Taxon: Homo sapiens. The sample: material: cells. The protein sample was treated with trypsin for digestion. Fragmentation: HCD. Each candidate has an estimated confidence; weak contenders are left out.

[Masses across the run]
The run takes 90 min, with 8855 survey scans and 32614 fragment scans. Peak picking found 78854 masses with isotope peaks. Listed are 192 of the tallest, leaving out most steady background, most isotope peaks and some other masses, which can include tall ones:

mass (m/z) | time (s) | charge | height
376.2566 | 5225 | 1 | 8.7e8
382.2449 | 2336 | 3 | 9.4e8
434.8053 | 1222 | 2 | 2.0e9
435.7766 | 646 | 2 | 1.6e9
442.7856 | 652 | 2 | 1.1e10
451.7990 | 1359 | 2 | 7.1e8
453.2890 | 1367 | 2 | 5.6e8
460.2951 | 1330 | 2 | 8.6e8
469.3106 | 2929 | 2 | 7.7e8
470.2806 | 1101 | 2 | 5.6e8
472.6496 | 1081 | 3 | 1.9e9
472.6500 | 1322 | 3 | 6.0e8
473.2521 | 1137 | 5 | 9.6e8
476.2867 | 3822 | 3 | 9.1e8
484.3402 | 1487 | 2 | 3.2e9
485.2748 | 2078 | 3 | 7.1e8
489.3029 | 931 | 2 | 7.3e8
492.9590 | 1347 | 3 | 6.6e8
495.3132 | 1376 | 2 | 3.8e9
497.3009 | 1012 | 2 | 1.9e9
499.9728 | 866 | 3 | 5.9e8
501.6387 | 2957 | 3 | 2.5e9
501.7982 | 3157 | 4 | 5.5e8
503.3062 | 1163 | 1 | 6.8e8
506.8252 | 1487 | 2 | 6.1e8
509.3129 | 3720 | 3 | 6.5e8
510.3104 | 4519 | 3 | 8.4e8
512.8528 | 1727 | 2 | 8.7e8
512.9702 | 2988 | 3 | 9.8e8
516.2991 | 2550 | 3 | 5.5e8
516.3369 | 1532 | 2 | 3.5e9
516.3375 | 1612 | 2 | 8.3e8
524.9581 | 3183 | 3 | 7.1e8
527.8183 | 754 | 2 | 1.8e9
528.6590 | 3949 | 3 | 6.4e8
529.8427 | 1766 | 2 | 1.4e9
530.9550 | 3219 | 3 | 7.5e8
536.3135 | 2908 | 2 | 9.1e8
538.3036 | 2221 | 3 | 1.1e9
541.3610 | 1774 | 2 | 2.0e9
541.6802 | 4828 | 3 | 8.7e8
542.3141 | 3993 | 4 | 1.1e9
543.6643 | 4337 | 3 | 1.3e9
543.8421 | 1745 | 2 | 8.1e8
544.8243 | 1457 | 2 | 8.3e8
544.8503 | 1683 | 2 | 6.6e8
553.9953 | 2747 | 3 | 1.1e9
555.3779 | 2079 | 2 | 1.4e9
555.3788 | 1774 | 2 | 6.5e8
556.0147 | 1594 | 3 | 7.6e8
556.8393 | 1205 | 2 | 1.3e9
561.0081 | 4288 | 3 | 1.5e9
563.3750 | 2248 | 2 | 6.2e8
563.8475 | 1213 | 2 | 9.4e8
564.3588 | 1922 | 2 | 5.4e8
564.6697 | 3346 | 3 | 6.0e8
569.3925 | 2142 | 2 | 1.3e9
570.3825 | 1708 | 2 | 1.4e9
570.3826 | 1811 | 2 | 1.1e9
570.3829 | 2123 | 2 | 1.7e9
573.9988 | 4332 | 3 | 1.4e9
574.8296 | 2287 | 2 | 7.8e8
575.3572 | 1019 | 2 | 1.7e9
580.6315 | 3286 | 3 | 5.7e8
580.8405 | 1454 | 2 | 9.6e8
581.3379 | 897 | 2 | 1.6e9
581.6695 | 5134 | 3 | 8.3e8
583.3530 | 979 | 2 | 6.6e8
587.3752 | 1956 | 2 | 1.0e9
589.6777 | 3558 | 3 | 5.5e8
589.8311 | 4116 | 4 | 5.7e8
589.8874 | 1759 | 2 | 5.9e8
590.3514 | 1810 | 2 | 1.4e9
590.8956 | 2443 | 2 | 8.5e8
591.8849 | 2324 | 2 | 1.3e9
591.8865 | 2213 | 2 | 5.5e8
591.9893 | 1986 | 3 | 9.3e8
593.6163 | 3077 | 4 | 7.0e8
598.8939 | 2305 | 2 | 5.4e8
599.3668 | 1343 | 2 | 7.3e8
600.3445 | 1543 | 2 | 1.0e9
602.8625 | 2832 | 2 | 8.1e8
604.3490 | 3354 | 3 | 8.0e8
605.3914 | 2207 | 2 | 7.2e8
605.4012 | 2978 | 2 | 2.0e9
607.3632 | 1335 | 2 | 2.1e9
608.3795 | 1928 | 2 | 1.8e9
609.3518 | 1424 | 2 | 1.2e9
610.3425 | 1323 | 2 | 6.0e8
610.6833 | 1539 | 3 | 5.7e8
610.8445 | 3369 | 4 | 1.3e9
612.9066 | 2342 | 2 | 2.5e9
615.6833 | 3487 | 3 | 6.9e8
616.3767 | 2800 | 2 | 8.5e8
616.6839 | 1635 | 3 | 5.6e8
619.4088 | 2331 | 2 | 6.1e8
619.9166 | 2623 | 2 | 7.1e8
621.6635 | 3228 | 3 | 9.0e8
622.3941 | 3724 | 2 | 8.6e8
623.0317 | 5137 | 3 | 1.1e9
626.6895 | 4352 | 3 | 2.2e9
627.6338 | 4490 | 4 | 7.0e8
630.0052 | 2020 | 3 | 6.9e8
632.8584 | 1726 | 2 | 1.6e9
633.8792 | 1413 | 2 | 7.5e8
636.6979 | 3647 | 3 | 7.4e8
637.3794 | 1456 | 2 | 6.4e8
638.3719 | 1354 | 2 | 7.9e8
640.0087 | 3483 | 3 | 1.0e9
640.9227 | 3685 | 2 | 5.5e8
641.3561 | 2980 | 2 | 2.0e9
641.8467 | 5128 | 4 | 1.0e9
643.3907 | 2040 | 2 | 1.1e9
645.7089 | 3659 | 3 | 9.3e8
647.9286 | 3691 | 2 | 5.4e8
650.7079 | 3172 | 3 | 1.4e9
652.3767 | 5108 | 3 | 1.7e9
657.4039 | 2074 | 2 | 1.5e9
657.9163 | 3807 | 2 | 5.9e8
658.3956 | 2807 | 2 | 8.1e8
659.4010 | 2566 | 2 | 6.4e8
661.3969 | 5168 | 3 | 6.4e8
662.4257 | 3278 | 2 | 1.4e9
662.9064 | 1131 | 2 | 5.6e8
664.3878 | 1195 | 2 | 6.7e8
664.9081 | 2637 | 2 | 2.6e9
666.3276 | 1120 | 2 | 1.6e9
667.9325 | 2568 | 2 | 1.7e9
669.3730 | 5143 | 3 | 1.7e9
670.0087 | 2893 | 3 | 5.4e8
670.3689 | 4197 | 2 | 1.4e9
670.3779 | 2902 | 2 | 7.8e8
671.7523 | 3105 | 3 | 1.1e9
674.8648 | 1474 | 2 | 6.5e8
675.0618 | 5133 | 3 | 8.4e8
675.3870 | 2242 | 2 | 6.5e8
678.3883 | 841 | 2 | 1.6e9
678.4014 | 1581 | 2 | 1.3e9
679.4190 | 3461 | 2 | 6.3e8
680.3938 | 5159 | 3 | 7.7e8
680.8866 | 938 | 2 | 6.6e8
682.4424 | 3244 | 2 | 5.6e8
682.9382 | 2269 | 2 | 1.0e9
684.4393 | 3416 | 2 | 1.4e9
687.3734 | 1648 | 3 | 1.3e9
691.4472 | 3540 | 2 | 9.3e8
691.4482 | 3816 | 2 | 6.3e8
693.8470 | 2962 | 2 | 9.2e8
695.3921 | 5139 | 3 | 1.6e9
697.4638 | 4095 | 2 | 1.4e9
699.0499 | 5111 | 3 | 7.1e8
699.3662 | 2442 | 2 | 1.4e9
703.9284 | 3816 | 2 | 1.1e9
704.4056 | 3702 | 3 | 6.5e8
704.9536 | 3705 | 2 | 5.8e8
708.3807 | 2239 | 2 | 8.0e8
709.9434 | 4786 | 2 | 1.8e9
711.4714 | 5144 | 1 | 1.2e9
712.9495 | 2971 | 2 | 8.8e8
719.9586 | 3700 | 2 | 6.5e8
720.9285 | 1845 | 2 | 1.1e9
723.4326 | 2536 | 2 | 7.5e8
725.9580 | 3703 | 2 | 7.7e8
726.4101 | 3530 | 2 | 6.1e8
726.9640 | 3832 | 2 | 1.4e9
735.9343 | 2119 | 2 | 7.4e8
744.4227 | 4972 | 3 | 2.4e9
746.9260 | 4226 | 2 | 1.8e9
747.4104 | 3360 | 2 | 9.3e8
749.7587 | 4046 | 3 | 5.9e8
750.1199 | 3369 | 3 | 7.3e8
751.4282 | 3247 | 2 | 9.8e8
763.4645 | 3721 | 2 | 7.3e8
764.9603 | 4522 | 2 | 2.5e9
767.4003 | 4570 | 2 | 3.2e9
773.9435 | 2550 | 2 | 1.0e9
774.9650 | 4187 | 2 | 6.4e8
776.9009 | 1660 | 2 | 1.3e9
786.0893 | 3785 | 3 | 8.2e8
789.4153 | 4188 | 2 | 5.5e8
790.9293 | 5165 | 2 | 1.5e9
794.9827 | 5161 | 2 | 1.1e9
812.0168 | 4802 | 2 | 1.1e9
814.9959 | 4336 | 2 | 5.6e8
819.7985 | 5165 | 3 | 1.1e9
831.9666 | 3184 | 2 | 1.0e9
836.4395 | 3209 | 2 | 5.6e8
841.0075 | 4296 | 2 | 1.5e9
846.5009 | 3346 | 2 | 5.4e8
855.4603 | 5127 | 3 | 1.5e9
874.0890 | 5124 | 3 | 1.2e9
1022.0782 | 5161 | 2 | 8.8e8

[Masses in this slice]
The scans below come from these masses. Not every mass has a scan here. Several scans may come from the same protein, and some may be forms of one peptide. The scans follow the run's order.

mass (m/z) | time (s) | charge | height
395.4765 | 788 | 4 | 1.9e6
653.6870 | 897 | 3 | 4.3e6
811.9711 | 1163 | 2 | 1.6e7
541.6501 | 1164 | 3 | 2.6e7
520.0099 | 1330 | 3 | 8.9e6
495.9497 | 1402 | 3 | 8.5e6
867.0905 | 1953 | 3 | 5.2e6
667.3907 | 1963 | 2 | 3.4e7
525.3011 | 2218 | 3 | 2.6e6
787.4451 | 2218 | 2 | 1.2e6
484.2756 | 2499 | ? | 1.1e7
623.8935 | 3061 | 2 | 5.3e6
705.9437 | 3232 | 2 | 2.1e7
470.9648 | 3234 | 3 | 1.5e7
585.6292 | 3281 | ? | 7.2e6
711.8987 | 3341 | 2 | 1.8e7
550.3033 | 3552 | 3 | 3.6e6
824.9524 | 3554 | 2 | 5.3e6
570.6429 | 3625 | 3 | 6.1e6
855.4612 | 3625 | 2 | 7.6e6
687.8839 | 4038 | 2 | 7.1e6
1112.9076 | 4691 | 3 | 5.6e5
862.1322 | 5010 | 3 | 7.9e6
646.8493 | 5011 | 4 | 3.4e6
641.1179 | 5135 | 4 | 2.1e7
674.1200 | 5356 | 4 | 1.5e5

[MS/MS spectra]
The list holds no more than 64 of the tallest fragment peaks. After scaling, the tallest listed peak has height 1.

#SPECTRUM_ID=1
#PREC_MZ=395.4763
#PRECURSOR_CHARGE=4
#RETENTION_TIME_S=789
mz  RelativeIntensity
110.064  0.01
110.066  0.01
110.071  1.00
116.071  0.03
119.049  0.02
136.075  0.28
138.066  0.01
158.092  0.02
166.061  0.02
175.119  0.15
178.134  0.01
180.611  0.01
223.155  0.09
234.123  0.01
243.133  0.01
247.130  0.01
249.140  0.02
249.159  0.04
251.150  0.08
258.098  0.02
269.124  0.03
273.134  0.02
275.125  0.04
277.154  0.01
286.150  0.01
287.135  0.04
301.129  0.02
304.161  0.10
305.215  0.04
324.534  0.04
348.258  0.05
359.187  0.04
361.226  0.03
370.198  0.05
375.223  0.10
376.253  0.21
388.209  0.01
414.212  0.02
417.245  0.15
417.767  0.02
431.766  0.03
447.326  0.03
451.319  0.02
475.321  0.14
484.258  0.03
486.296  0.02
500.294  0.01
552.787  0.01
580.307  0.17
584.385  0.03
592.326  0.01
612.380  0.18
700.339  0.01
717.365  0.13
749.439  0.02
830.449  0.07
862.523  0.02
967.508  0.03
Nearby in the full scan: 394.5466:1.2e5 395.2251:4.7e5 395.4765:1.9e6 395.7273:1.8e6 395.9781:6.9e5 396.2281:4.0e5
What it could be: {"[+304.2071]-AVHHLHYIER": 0.99}
Protein: Small ribosomal subunit protein uS5m (MRPS5, P82675)
What each peak is:
* 175.119 = y1
* 304.161 = y2
* 417.245 = y3
* 580.307 = y4
* 717.365 = y5
* 359.187 = y5²⁺
* 830.449 = y6
* 967.508 = y7
* 484.258 = y7²⁺
* 552.787 = y8²⁺
* 376.253 = b1
* 475.321 = b2
* 612.380 = b3
* 749.439 = b4
* 375.223 = b4²⁺
* 862.523 = b5
* 431.766 = b5²⁺
* 500.294 = b6²⁺
* 158.092 = y1-NH3
* 286.150 = y2-H2O
* 287.135 = y2-NH3
* 700.339 = y5-NH3
* 348.258 = a1
* 447.326 = a2
* 584.385 = a3
* 223.155 = int(HL-CO)
* 243.133 = int(IE)
* 247.130 = int(HH-CO)
* 249.159 = int(YI-CO)
* 251.150 = int(HL)
* 273.134 = int(HY-CO)
* 275.125 = int(HH)
* 277.154 = int(YI)
* 301.129 = int(HY)
* 388.209 = int(HHL)
* 414.212 = int(LHY)
* 110.071 = Imm-H
* 136.075 = Imm-Y
* 305.215 = tag ion

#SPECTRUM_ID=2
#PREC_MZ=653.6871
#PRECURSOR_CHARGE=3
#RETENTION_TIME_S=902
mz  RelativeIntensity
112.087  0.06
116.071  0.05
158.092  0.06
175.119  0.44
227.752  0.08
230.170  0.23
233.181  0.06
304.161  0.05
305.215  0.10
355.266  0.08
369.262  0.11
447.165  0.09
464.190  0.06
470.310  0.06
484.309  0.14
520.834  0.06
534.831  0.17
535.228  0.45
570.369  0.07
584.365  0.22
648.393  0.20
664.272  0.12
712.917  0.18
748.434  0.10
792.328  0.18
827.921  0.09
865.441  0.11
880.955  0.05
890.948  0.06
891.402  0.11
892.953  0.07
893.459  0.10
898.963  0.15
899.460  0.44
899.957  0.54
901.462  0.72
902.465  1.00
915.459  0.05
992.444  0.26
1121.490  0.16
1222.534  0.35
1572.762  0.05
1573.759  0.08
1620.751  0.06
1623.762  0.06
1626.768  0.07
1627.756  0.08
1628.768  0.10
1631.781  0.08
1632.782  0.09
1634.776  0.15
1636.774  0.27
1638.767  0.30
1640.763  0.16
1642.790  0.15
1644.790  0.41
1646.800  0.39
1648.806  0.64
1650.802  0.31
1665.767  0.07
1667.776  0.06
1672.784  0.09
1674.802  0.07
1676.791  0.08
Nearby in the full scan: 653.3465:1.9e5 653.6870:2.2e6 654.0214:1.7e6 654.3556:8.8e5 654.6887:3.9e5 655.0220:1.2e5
What it could be: {"[+304.2071]-K[+304.2071]TETVQEAC[+57.0215]ER": 0.99}
Protein: DNA fragmentation factor subunit alpha (DFFA, O00273)
What each peak is:
* 175.119 = y1
* 304.161 = y2
* 464.190 = y3
* 535.228 = y4
* 664.272 = y5
* 792.328 = y6
* 891.402 = y7
* 992.444 = y8
* 1121.490 = y9
* 1222.534 = y10
* 369.262 = b1²⁺
* 484.309 = b3²⁺
* 534.831 = b4²⁺
* 584.365 = b5²⁺
* 648.393 = b6²⁺
* 712.917 = b7²⁺
* 748.434 = b8²⁺
* 158.092 = y1-NH3
* 447.165 = y3-NH3
* 112.087 = Imm-R-NH3
* 305.215 = tag ion

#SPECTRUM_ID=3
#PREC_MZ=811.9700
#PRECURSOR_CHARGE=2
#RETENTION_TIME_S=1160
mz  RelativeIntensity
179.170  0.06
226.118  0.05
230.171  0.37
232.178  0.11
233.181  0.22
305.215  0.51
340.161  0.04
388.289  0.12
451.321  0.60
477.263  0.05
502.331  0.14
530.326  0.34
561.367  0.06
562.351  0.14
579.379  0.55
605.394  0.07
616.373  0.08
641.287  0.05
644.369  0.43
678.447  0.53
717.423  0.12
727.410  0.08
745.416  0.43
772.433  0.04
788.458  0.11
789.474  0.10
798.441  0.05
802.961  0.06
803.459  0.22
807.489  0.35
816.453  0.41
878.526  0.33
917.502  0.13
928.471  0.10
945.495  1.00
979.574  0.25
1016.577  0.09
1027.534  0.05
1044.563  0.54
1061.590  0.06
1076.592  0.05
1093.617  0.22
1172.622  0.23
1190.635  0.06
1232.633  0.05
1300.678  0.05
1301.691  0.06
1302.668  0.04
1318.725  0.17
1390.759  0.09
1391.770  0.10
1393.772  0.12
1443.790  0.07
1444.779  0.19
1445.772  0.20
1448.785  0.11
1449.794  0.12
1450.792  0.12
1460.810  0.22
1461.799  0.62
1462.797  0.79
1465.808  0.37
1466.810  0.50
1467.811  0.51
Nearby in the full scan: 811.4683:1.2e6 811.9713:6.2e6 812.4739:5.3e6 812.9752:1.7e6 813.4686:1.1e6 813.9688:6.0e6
What it could be: {"[+304.2071]-PQNTAEVQK[+304.2071]": 0.99}
Protein: Poliovirus receptor (PVR, P15151)
What each peak is:
* 451.321 = y1
* 579.379 = y2
* 678.447 = y3
* 807.489 = y4
* 878.526 = y5
* 979.574 = y6
* 1093.617 = y7
* 530.326 = b2
* 644.369 = b3
* 745.416 = b4
* 816.453 = b5
* 945.495 = b6
* 1044.563 = b7
* 1172.622 = b8
* 561.367 = y2-H2O
* 562.351 = y2-NH3
* 789.474 = y4-H2O
* 1076.592 = y7-NH3
* 727.410 = b4-H2O
* 798.441 = b5-H2O
* 928.471 = b6-NH3
* 1027.534 = b7-NH3
* 502.331 = a2
* 616.373 = a3
* 717.423 = a4
* 788.458 = a5
* 917.502 = a6
* 802.961 = precursor-H2O²⁺
* 803.459 = precursor-NH3²⁺
* 305.215 = tag ion

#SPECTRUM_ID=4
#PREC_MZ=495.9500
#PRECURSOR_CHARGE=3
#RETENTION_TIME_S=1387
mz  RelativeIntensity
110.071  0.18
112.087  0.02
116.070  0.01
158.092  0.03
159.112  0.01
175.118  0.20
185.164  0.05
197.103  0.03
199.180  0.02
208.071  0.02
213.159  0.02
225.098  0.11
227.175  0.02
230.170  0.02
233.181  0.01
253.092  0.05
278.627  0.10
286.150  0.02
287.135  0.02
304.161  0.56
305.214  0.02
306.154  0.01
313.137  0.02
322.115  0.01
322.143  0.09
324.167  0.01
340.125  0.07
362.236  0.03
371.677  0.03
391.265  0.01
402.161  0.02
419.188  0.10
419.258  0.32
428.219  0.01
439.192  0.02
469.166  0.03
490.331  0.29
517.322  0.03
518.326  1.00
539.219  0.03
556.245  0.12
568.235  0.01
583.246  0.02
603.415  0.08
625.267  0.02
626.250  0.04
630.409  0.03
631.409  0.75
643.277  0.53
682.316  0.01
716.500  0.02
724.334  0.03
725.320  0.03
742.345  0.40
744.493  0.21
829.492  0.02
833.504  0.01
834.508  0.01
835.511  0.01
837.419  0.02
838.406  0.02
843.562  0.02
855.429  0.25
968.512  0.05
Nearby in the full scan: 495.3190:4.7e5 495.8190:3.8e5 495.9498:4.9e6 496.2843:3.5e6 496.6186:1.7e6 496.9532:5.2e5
What it could be: {"[+304.2071]-GGVILVSHDER": 0.99}
Protein: ATP-binding cassette sub-family F member 3 (ABCF3, Q9NUQ8)
What each peak is:
* 175.118 = y1
* 304.161 = y2
* 419.188 = y3
* 556.245 = y4
* 278.627 = y4²⁺
* 643.277 = y5
* 322.143 = y5²⁺
* 742.345 = y6
* 371.677 = y6²⁺
* 855.429 = y7
* 428.219 = y7²⁺
* 968.512 = y8
* 362.236 = b1
* 419.258 = b2
* 518.326 = b3
* 631.409 = b4
* 744.493 = b5
* 843.562 = b6
* 158.092 = y1-NH3
* 286.150 = y2-H2O
* 287.135 = y2-NH3
* 402.161 = y3-NH3
* 539.219 = y4-NH3
* 625.267 = y5-H2O
* 626.250 = y5-NH3
* 313.137 = y5-H2O²⁺
* 724.334 = y6-H2O
* 725.320 = y6-NH3
* 837.419 = y7-H2O
* 838.406 = y7-NH3
* 391.265 = a2
* 490.331 = a3
* 603.415 = a4
* 716.500 = a5
* 185.164 = int(VI-CO)
* 197.103 = int(SH-CO)
* 199.180 = int(IL-CO)
* 213.159 = int(VI)
* 225.098 = int(SH)
* 227.175 = int(IL)
* 253.092 = int(HD)
* 306.154 = int(VSH-H2O)
* 322.115 = int(SHD-H2O)
* 324.167 = int(VSH)
* 340.125 = int(SHD)
* 439.192 = int(VSHD)
* 469.166 = int(SHDE)
* 110.071 = Imm-H
* 112.087 = Imm-R-NH3
* 305.214 = tag ion

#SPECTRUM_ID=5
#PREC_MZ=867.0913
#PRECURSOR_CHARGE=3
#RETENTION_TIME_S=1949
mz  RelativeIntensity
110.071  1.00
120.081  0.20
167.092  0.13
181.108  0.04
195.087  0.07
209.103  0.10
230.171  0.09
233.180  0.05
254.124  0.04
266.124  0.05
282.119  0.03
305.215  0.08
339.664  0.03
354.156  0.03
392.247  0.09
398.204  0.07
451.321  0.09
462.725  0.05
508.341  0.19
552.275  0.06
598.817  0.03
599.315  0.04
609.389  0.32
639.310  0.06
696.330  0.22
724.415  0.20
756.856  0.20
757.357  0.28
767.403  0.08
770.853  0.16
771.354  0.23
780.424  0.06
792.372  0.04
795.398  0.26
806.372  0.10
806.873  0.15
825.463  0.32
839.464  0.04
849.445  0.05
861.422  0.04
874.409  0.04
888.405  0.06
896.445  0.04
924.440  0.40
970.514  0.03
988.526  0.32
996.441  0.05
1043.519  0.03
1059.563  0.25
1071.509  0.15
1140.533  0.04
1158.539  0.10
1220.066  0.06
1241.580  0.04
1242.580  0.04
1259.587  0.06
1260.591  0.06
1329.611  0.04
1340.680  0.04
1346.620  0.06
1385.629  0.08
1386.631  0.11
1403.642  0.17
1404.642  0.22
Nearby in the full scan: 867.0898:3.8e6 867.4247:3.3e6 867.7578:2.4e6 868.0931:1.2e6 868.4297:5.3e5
What it could be: {"[+304.2071]-SC[+57.0215]SGVEFSTSGHAYTDTGK[+304.2071]": 0.99}
Protein: Non-selective voltage-gated ion channel VDAC3 (VDAC3, Q9Y277)
What each peak is:
* 451.321 = y1
* 508.341 = y2
* 609.389 = y3
* 724.415 = y4
* 825.463 = y5
* 988.526 = y6
* 1059.563 = y7
* 598.817 = y8²⁺
* 1340.680 = y10
* 392.247 = b1
* 552.275 = b2
* 639.310 = b3
* 696.330 = b4
* 795.398 = b5
* 924.440 = b6
* 1071.509 = b7
* 1158.539 = b8
* 1259.587 = b9
* 1346.620 = b10
* 1403.642 = b11
* 770.853 = b12²⁺
* 806.372 = b13²⁺
* 970.514 = y6-H2O
* 1140.533 = b8-H2O
* 1241.580 = b9-H2O
* 1385.629 = b11-H2O
* 767.403 = a5
* 896.445 = a6
* 1043.519 = a7
* 861.422 = precursor-NH3³⁺
* 167.092 = int(GH-CO)
* 181.108 = int(HA-CO)
* 195.087 = int(GH)
* 209.103 = int(HA)
* 266.124 = int(GHA)
* 282.119 = int(SGH)
* 110.071 = Imm-H
* 120.081 = Imm-F
* 305.215 = tag ion
* 599.315 = y8²⁺ 13C
* 771.354 = b12²⁺ 13C
* 806.873 = b13²⁺ 13C
* 1242.580 = b9-H2O 13C
* 1260.591 = b9 13C
* 1386.631 = b11-H2O 13C
* 1404.642 = b11 13C

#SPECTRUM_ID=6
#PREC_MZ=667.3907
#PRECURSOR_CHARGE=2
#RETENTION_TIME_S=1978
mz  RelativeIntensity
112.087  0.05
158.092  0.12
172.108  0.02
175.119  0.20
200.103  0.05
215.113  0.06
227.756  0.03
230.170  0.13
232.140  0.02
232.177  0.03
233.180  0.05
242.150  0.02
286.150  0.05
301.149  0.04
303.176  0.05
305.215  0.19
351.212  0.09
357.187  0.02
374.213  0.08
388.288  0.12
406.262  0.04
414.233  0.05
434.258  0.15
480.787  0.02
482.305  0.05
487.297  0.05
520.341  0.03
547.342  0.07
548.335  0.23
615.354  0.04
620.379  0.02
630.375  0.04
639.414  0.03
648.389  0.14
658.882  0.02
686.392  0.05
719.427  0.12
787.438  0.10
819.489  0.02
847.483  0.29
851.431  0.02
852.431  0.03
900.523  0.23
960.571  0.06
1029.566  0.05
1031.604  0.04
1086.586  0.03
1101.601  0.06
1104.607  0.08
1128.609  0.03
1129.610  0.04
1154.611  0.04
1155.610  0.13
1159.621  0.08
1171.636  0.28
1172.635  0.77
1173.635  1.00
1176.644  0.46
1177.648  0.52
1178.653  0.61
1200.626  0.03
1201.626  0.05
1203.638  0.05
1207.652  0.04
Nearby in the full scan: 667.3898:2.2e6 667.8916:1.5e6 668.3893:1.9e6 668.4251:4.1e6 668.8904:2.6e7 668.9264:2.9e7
What it could be: {"[+304.2071]-ELTAQIAAGR": 0.99}
Protein: ATP-binding cassette sub-family F member 3 (ABCF3, Q9NUQ8)
What each peak is:
* 175.119 = y1
* 232.140 = y2
* 303.176 = y3
* 374.213 = y4
* 487.297 = y5
* 615.354 = y6
* 686.392 = y7
* 787.438 = y8
* 900.523 = y9
* 434.258 = b1
* 547.342 = b2
* 648.389 = b3
* 719.427 = b4
* 847.483 = b5
* 960.571 = b6
* 1031.604 = b7
* 158.092 = y1-NH3
* 215.113 = y2-NH3
* 286.150 = y3-NH3
* 357.187 = y4-NH3
* 630.375 = b3-H2O
* 406.262 = a1
* 819.489 = a5
* 658.882 = precursor-NH3²⁺
* 200.103 = int(AAG)
* 301.149 = int(TAQ)
* 414.233 = int(LTAQ)
* 112.087 = Imm-R-NH3
* 305.215 = tag ion

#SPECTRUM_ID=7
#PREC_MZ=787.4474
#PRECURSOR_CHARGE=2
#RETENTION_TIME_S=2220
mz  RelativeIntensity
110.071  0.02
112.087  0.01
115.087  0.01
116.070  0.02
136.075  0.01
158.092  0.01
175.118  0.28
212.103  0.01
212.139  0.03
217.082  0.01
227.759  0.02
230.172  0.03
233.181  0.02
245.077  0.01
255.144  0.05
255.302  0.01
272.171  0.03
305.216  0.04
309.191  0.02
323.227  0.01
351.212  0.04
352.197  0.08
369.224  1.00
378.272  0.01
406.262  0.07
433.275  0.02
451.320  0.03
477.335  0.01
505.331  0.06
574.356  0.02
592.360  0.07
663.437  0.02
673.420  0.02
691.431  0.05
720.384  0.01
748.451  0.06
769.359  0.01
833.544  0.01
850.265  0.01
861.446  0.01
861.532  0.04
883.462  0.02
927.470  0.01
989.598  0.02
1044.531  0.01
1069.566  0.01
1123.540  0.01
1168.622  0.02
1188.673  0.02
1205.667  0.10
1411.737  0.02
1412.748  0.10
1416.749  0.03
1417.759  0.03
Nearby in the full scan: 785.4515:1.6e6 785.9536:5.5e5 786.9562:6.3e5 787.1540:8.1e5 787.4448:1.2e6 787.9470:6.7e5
What it could be: {"[+304.2071]-TVSVGLQTDPPR": 0.99}
Protein: Microtubule cross-linking factor 2 (MTCL2, O94964)
What each peak is:
* 175.118 = y1
* 272.171 = y2
* 369.224 = y3
* 883.462 = y8
* 1069.566 = y10
* 1168.622 = y11
* 406.262 = b1
* 505.331 = b2
* 592.360 = b3
* 691.431 = b4
* 748.451 = b5
* 861.532 = b6
* 989.598 = b7
* 1205.667 = b9
* 158.092 = y1-NH3
* 255.144 = y2-NH3
* 351.212 = y3-H2O
* 352.197 = y3-NH3
* 574.356 = b3-H2O
* 673.420 = b4-H2O
* 477.335 = a2
* 663.437 = a4
* 833.544 = a6
* 217.082 = int(TD)
* 112.087 = Imm-R-NH3
* 305.216 = tag ion

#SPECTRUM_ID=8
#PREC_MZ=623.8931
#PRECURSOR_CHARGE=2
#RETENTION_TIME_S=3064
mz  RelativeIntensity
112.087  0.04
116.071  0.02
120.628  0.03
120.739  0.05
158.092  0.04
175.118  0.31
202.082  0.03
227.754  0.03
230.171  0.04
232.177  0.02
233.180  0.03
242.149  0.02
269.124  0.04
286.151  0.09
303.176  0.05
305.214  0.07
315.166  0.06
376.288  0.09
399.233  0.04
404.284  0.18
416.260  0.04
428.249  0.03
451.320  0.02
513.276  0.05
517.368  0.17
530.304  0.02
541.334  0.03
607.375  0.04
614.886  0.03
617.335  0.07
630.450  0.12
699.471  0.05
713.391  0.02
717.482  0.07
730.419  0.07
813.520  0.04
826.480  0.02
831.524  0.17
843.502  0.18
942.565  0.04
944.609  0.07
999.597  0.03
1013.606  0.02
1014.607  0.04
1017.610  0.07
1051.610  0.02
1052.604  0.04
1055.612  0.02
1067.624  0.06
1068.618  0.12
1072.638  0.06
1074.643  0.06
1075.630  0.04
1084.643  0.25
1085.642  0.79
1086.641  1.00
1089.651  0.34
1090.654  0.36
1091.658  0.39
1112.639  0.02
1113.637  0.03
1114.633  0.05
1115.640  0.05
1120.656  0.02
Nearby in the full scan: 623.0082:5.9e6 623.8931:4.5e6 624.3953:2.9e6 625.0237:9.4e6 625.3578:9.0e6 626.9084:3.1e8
What it could be: {"[+304.2071]-VLLSNLQR": 0.99}
Protein: Microtubule cross-linking factor 2 (MTCL2, O94964)
What each peak is:
* 175.118 = y1
* 303.176 = y2
* 416.260 = y3
* 530.304 = y4
* 617.335 = y5
* 730.419 = y6
* 843.502 = y7
* 404.284 = b1
* 517.368 = b2
* 630.450 = b3
* 717.482 = b4
* 831.524 = b5
* 944.609 = b6
* 158.092 = y1-NH3
* 286.151 = y2-NH3
* 399.233 = y3-NH3
* 513.276 = y4-NH3
* 713.391 = y6-NH3
* 826.480 = y7-NH3
* 699.471 = b4-H2O
* 813.520 = b5-H2O
* 376.288 = a1
* 614.886 = precursor-H2O²⁺
* 315.166 = int(LSN)
* 428.249 = int(LLSN)
* 112.087 = Imm-R-NH3
* 305.214 = tag ion

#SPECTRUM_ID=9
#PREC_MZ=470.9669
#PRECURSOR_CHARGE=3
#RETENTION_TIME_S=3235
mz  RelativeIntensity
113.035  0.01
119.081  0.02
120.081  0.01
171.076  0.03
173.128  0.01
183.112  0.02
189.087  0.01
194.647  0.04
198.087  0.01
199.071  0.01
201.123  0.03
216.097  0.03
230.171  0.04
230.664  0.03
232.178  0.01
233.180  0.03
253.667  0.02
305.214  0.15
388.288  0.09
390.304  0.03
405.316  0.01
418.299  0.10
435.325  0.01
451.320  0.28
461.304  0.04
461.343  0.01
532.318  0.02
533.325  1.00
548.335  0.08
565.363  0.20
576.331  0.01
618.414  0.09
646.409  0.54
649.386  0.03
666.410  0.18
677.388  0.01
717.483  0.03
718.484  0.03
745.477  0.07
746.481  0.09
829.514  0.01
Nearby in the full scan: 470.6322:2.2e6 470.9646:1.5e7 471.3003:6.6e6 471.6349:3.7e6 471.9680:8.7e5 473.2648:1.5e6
What it could be: {"[+304.2071]-LDLVTNK[+304.2071]": 0.99}
Protein: Protein BANP (BANP, Q8N9N5)
What each peak is:
* 451.320 = y1
* 565.363 = y2
* 666.410 = y3
* 418.299 = b1
* 533.325 = b2
* 646.409 = b3
* 745.477 = b4
* 548.335 = y2-NH3
* 649.386 = y3-NH3
* 390.304 = a1
* 618.414 = a3
* 717.483 = a4
* 173.128 = int(VT-CO)
* 183.112 = int(VT-H2O)
* 198.087 = int(TN-H2O)
* 201.123 = int(VT)
* 216.097 = int(TN)
* 305.214 = tag ion

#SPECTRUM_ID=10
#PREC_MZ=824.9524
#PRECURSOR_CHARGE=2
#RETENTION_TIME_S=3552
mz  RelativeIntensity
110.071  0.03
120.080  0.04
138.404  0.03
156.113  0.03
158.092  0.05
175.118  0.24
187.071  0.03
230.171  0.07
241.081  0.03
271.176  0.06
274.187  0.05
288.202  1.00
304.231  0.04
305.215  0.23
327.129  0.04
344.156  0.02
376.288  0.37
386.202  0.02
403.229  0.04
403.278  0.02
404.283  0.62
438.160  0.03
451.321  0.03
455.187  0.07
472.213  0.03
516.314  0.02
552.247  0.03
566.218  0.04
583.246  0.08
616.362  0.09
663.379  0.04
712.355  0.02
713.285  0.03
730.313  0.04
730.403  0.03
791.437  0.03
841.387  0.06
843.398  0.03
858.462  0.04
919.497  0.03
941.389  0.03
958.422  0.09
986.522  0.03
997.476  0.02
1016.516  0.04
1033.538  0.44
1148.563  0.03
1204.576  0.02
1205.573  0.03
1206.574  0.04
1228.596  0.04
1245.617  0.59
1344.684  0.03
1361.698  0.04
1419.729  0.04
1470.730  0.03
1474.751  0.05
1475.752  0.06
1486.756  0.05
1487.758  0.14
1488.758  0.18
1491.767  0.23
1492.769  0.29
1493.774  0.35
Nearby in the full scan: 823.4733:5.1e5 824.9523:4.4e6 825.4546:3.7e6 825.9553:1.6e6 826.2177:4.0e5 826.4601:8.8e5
What it could be: {"[+304.2071]-VPDNQQFLDLR": 0.99}
Protein: GTP-binding protein 2 (GTPBP2, Q9BX10)
What each peak is:
* 175.118 = y1
* 288.202 = y2
* 403.229 = y3
* 516.314 = y4
* 663.379 = y5
* 791.437 = y6
* 919.497 = y7
* 1033.538 = y8
* 1148.563 = y9
* 1245.617 = y10
* 404.283 = b1
* 616.362 = b3
* 730.403 = b4
* 858.462 = b5
* 986.522 = b6
* 1361.698 = b9
* 158.092 = y1-NH3
* 271.176 = y2-NH3
* 386.202 = y3-NH3
* 1016.516 = y8-NH3
* 1228.596 = y10-NH3
* 376.288 = a1
* 327.129 = int(PDN)
* 455.187 = int(PDNQ)
* 583.246 = int(PDNQQ)
* 730.313 = int(PDNQQF)
* 120.080 = Imm-F
* 305.215 = tag ion

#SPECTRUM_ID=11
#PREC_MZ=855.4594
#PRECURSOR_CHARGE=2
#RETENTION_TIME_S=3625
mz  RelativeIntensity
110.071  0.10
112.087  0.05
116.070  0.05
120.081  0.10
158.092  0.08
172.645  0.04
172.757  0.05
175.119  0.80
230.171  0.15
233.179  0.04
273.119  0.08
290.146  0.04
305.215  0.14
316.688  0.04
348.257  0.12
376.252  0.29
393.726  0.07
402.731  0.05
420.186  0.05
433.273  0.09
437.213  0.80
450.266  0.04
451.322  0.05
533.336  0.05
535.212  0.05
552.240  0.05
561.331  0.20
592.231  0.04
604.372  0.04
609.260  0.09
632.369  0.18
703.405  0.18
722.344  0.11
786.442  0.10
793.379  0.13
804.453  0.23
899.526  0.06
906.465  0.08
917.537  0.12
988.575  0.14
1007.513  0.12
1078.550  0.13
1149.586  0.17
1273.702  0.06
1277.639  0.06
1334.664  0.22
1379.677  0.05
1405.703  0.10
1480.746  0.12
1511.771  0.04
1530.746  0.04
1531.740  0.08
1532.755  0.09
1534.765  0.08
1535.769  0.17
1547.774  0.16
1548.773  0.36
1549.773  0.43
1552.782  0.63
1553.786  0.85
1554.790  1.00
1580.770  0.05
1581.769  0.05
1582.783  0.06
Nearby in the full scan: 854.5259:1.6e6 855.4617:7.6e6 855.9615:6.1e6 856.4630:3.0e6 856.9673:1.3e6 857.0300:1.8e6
What it could be: {"[+304.2071]-AGQAATLALGDFDR": 0.99}
Protein: GTP-binding protein 2 (GTPBP2, Q9BX10)
What each peak is:
* 175.119 = y1
* 290.146 = y2
* 437.213 = y3
* 552.240 = y4
* 609.260 = y5
* 722.344 = y6
* 793.379 = y7
* 906.465 = y8
* 1007.513 = y9
* 1078.550 = y10
* 1149.586 = y11
* 1277.639 = y12
* 1334.664 = y13
* 376.252 = b1
* 433.273 = b2
* 561.331 = b3
* 632.369 = b4
* 703.405 = b5
* 804.453 = b6
* 917.537 = b7
* 988.575 = b8
* 1273.702 = b11
* 158.092 = y1-NH3
* 273.119 = y2-NH3
* 420.186 = y3-NH3
* 535.212 = y4-NH3
* 592.231 = y5-NH3
* 786.442 = b6-H2O
* 899.526 = b7-H2O
* 348.257 = a1
* 533.336 = a3
* 604.372 = a4
* 112.087 = Imm-R-NH3
* 120.081 = Imm-F
* 305.215 = tag ion

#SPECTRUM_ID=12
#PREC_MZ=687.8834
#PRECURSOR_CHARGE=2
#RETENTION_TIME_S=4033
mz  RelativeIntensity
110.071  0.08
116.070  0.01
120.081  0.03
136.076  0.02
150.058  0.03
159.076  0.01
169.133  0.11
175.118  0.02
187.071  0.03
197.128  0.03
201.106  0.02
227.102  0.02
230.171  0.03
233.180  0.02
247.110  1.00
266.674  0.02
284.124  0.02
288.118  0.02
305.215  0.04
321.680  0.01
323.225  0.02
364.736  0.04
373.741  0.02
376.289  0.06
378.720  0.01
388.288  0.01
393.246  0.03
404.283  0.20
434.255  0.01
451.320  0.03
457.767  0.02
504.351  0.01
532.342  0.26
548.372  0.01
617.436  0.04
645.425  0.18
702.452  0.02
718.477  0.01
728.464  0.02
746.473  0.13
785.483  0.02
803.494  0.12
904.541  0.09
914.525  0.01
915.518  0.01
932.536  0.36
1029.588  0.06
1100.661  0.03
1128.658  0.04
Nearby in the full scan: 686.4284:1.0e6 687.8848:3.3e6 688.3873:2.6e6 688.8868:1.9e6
What it could be: {"[+304.2071]-VQLTGEPVPM": 0.99}
Protein: Poliovirus receptor (PVR, P15151)
What each peak is:
* 150.058 = y1
* 247.110 = y2
* 404.283 = b1
* 532.342 = b2
* 645.425 = b3
* 746.473 = b4
* 803.494 = b5
* 932.536 = b6
* 1029.588 = b7
* 1128.658 = b8
* 728.464 = b4-H2O
* 785.483 = b5-H2O
* 914.525 = b6-H2O
* 915.518 = b6-NH3
* 376.289 = a1
* 504.351 = a2
* 617.436 = a3
* 718.477 = a4
* 904.541 = a6
* 1100.661 = a8
* 159.076 = int(TG)
* 169.133 = int(PV-CO)
* 187.071 = int(GE)
* 197.128 = int(PV)
* 227.102 = int(EP)
* 284.124 = int(GEP)
* 288.118 = int(TGE)
* 305.215 = tag ion

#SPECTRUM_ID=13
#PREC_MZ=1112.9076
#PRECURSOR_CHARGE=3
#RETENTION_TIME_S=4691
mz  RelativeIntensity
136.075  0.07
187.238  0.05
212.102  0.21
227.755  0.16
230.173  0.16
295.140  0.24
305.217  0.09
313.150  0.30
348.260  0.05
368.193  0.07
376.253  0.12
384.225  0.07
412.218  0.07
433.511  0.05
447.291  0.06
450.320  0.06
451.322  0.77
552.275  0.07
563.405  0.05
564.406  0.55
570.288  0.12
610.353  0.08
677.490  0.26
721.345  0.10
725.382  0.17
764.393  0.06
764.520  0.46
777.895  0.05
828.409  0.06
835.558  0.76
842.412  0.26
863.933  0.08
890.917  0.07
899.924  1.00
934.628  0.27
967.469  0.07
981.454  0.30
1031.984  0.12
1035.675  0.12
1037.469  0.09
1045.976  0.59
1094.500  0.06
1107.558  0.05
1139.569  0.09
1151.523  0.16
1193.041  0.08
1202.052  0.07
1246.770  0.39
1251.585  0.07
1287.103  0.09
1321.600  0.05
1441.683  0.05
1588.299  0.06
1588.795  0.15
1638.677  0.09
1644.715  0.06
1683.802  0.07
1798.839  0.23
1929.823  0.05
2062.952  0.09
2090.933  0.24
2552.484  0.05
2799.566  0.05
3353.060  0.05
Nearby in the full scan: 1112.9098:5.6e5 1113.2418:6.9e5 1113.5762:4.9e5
What it could be: {"[+304.2071]-AAYDREESTNLEDYEPNTVASLLK[+304.2071]": 0.99}
Protein: RalA-binding protein 1 (RALBP1, Q15311)
What each peak is:
* 451.322 = y1
* 564.406 = y2
* 677.490 = y3
* 764.520 = y4
* 835.558 = y5
* 934.628 = y6
* 1035.675 = y7
* 1246.770 = y9
* 376.253 = b1
* 447.291 = b2
* 610.353 = b3
* 725.382 = b4
* 1139.569 = b7
* 570.288 = b7²⁺
* 1441.683 = b10
* 721.345 = b10²⁺
* 777.895 = b11²⁺
* 1683.802 = b12
* 842.412 = b12²⁺
* 1798.839 = b13
* 899.924 = b13²⁺
* 981.454 = b14²⁺
* 2090.933 = b15
* 1045.976 = b15²⁺
* 1094.500 = b16²⁺
* 1151.523 = b17²⁺
* 1202.052 = b18²⁺
* 1251.585 = b19²⁺
* 1287.103 = b20²⁺
* 890.917 = b13-H2O²⁺
* 1037.469 = b15-NH3²⁺
* 1193.041 = b18-H2O²⁺
* 1321.600 = b21-H2O²⁺
* 348.260 = a1
* 2062.952 = a15
* 212.102 = int(PN)
* 295.140 = int(PNT-H2O)
* 313.150 = int(PNT)
* 412.218 = int(PNTV)
* 136.075 = Imm-Y
* 305.217 = tag ion

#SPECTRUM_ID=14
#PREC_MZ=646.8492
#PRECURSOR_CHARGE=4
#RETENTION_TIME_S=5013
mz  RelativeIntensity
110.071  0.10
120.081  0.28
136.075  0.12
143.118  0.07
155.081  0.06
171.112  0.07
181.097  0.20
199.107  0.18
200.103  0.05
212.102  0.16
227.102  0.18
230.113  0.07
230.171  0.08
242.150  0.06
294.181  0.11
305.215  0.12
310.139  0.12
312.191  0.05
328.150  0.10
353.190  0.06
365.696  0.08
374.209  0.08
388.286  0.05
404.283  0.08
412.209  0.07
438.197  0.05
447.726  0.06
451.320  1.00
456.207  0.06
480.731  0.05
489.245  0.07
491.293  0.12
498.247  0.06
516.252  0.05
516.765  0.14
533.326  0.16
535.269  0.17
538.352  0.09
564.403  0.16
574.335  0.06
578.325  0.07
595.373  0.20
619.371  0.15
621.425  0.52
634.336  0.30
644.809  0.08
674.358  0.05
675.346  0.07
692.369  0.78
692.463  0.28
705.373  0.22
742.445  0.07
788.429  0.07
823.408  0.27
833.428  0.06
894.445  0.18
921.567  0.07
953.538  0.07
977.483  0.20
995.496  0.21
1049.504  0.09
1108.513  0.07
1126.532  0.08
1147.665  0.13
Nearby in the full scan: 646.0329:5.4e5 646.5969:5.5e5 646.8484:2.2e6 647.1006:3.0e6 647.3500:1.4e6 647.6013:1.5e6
What it could be: {"[+304.2071]-WSNMATMPTLPETQAGIK[+304.2071]": 0.99}
Protein: RalA-binding protein 1 (RALBP1, Q15311)
What each peak is:
* 451.320 = y1
* 564.403 = y2
* 621.425 = y3
* 692.463 = y4
* 921.567 = y6
* 1147.665 = y8
* 574.335 = y8²⁺
* 491.293 = b1
* 578.325 = b2
* 692.369 = b3
* 823.408 = b4
* 894.445 = b5
* 995.496 = b6
* 1126.532 = b7
* 674.358 = b3-H2O
* 675.346 = b3-NH3
* 977.483 = b6-H2O
* 1108.513 = b7-H2O
* 143.118 = int(GI-CO)
* 171.112 = int(GI)
* 181.097 = int(PT-H2O)
* 199.107 = int(PT)
* 200.103 = int(QA)
* 212.102 = int(TQ-H2O)
* 227.102 = int(PE)
* 230.113 = int(TQ)
* 242.150 = int(AGI)
* 294.181 = int(PTL-H2O)
* 310.139 = int(PET-H2O)
* 312.191 = int(PTL)
* 328.150 = int(PET)
* 456.207 = int(PETQ)
* 305.215 = tag ion

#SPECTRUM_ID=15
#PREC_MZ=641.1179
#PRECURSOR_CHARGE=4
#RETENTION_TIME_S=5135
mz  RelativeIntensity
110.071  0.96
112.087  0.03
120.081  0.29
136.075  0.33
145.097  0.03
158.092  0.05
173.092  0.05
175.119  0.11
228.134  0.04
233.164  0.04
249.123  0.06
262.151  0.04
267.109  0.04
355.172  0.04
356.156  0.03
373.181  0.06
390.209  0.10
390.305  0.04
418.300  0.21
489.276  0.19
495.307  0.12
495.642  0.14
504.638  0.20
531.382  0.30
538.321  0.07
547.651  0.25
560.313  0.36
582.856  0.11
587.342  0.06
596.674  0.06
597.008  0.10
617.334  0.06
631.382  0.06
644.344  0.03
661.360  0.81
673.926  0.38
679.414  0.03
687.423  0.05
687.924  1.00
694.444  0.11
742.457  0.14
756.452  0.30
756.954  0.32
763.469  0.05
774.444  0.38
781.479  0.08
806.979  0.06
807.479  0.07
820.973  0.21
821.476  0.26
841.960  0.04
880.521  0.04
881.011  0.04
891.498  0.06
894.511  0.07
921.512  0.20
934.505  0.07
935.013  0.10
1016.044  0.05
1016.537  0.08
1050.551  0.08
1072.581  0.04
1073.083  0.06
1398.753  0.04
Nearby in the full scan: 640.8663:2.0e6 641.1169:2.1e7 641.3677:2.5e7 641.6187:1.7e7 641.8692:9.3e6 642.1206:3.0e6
What it could be: {"[+304.2071]-LLYSVQRPLHEFITAVQSR": 0.99}
Protein: Condensin-2 complex subunit G2 (NCAPG2, Q86XI2)
What each peak is:
* 175.119 = y1
* 262.151 = y2
* 390.209 = y3
* 489.276 = y4
* 560.313 = y5
* 661.360 = y6
* 774.444 = y7
* 921.512 = y8
* 1050.551 = y9
* 934.505 = y16²⁺
* 1016.044 = y17²⁺
* 1072.581 = y18²⁺
* 418.300 = b1
* 531.382 = b2
* 694.444 = b3
* 781.479 = b4
* 582.856 = b7²⁺
* 631.382 = b8²⁺
* 687.924 = b9²⁺
* 756.452 = b10²⁺
* 504.638 = b10³⁺
* 820.973 = b11²⁺
* 547.651 = b11³⁺
* 894.511 = b12²⁺
* 596.674 = b12³⁺
* 158.092 = y1-NH3
* 373.181 = y3-NH3
* 763.469 = b4-H2O
* 679.414 = b9-NH3²⁺
* 390.305 = a1
* 145.097 = int(TA-CO)
* 173.092 = int(TA)
* 228.134 = int(VQ)
* 267.109 = int(HE)
* 110.071 = Imm-H
* 112.087 = Imm-R-NH3
* 120.081 = Imm-F
* 136.075 = Imm-Y
* 597.008 = b12³⁺ 13C
* 756.954 = b10²⁺ 13C
* 821.476 = b11²⁺ 13C
* 935.013 = y16²⁺ 13C
* 1016.537 = y17²⁺ 13C
* 1073.083 = y18²⁺ 13C

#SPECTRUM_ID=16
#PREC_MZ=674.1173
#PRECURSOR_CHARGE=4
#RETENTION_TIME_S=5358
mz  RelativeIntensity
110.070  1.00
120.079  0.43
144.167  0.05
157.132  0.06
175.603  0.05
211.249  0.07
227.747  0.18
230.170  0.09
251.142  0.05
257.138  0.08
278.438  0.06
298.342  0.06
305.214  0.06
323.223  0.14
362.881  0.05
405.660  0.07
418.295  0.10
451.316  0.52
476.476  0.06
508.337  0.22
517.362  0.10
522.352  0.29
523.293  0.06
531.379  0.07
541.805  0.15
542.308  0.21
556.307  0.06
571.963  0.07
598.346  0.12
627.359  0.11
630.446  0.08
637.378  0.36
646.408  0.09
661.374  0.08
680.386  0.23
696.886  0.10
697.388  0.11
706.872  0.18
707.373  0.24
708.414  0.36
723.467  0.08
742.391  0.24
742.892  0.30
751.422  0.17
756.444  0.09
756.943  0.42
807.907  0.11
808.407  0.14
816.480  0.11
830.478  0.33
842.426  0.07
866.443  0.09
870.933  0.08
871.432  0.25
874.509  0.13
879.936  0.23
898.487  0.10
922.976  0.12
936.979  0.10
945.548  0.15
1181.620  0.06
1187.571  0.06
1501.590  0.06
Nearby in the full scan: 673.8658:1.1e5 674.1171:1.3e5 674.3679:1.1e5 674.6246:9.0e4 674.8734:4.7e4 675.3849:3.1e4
What it could be: unassigned

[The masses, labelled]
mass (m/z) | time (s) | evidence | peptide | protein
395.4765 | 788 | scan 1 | [+304.2071]-AVHHLHYIER | MRPS5
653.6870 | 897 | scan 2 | [+304.2071]-K[+304.2071]TETVQEAC[+57.0215]ER | DFFA
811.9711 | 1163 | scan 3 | [+304.2071]-PQNTAEVQK[+304.2071] | PVR
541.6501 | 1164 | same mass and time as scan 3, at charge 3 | [+304.2071]-PQNTAEVQK[+304.2071] | PVR
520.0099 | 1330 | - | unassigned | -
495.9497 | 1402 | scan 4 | [+304.2071]-GGVILVSHDER | ABCF3
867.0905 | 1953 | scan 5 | [+304.2071]-SC[+57.0215]SGVEFSTSGHAYTDTGK[+304.2071] | VDAC3
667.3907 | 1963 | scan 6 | [+304.2071]-ELTAQIAAGR | ABCF3
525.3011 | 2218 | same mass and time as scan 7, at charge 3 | [+304.2071]-TVSVGLQTDPPR | MTCL2
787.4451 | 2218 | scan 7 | [+304.2071]-TVSVGLQTDPPR | MTCL2
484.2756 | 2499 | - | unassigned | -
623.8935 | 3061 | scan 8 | [+304.2071]-VLLSNLQR | MTCL2
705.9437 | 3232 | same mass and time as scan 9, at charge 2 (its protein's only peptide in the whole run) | [+304.2071]-LDLVTNK[+304.2071] | BANP (rests on one peptide)
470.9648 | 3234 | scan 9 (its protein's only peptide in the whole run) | [+304.2071]-LDLVTNK[+304.2071] | BANP (rests on one peptide)
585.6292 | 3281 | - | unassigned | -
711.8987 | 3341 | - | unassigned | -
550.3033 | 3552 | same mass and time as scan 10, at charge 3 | [+304.2071]-VPDNQQFLDLR | GTPBP2
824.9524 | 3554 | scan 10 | [+304.2071]-VPDNQQFLDLR | GTPBP2
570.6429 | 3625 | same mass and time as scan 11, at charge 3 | [+304.2071]-AGQAATLALGDFDR | GTPBP2
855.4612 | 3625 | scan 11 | [+304.2071]-AGQAATLALGDFDR | GTPBP2
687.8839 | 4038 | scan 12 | [+304.2071]-VQLTGEPVPM | PVR
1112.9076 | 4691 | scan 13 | [+304.2071]-AAYDREESTNLEDYEPNTVASLLK[+304.2071] | RALBP1
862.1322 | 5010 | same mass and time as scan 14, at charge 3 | [+304.2071]-WSNMATMPTLPETQAGIK[+304.2071] | RALBP1
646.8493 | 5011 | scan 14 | [+304.2071]-WSNMATMPTLPETQAGIK[+304.2071] | RALBP1
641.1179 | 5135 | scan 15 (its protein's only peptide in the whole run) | [+304.2071]-LLYSVQRPLHEFITAVQSR | NCAPG2 (rests on one peptide)
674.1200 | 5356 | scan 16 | unassigned | -

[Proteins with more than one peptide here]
- Scans 3 and 12: 2 peptides of Poliovirus receptor (PVR, P15151). These scans cover residues 145-163 of its 417 residues.
- Scans 4 and 6: 2 peptides of ATP-binding cassette sub-family F member 3 (ABCF3, Q9NUQ8). These scans cover residues 270-279 and 658-668 of its 709 residues.
- Scans 7 and 8: 2 peptides of Microtubule cross-linking factor 2 (MTCL2, O94964). These scans cover residues 596-603 and 1385-1396 of its 1661 residues.
- Scans 10 and 11: 2 peptides of GTP-binding protein 2 (GTPBP2, Q9BX10). These scans cover residues 164-174 and 471-484 of its 602 residues.
- Scans 13 and 14: 2 peptides of RalA-binding protein 1 (RALBP1, Q15311). These scans cover residues 245-268 and 382-399 of its 655 residues.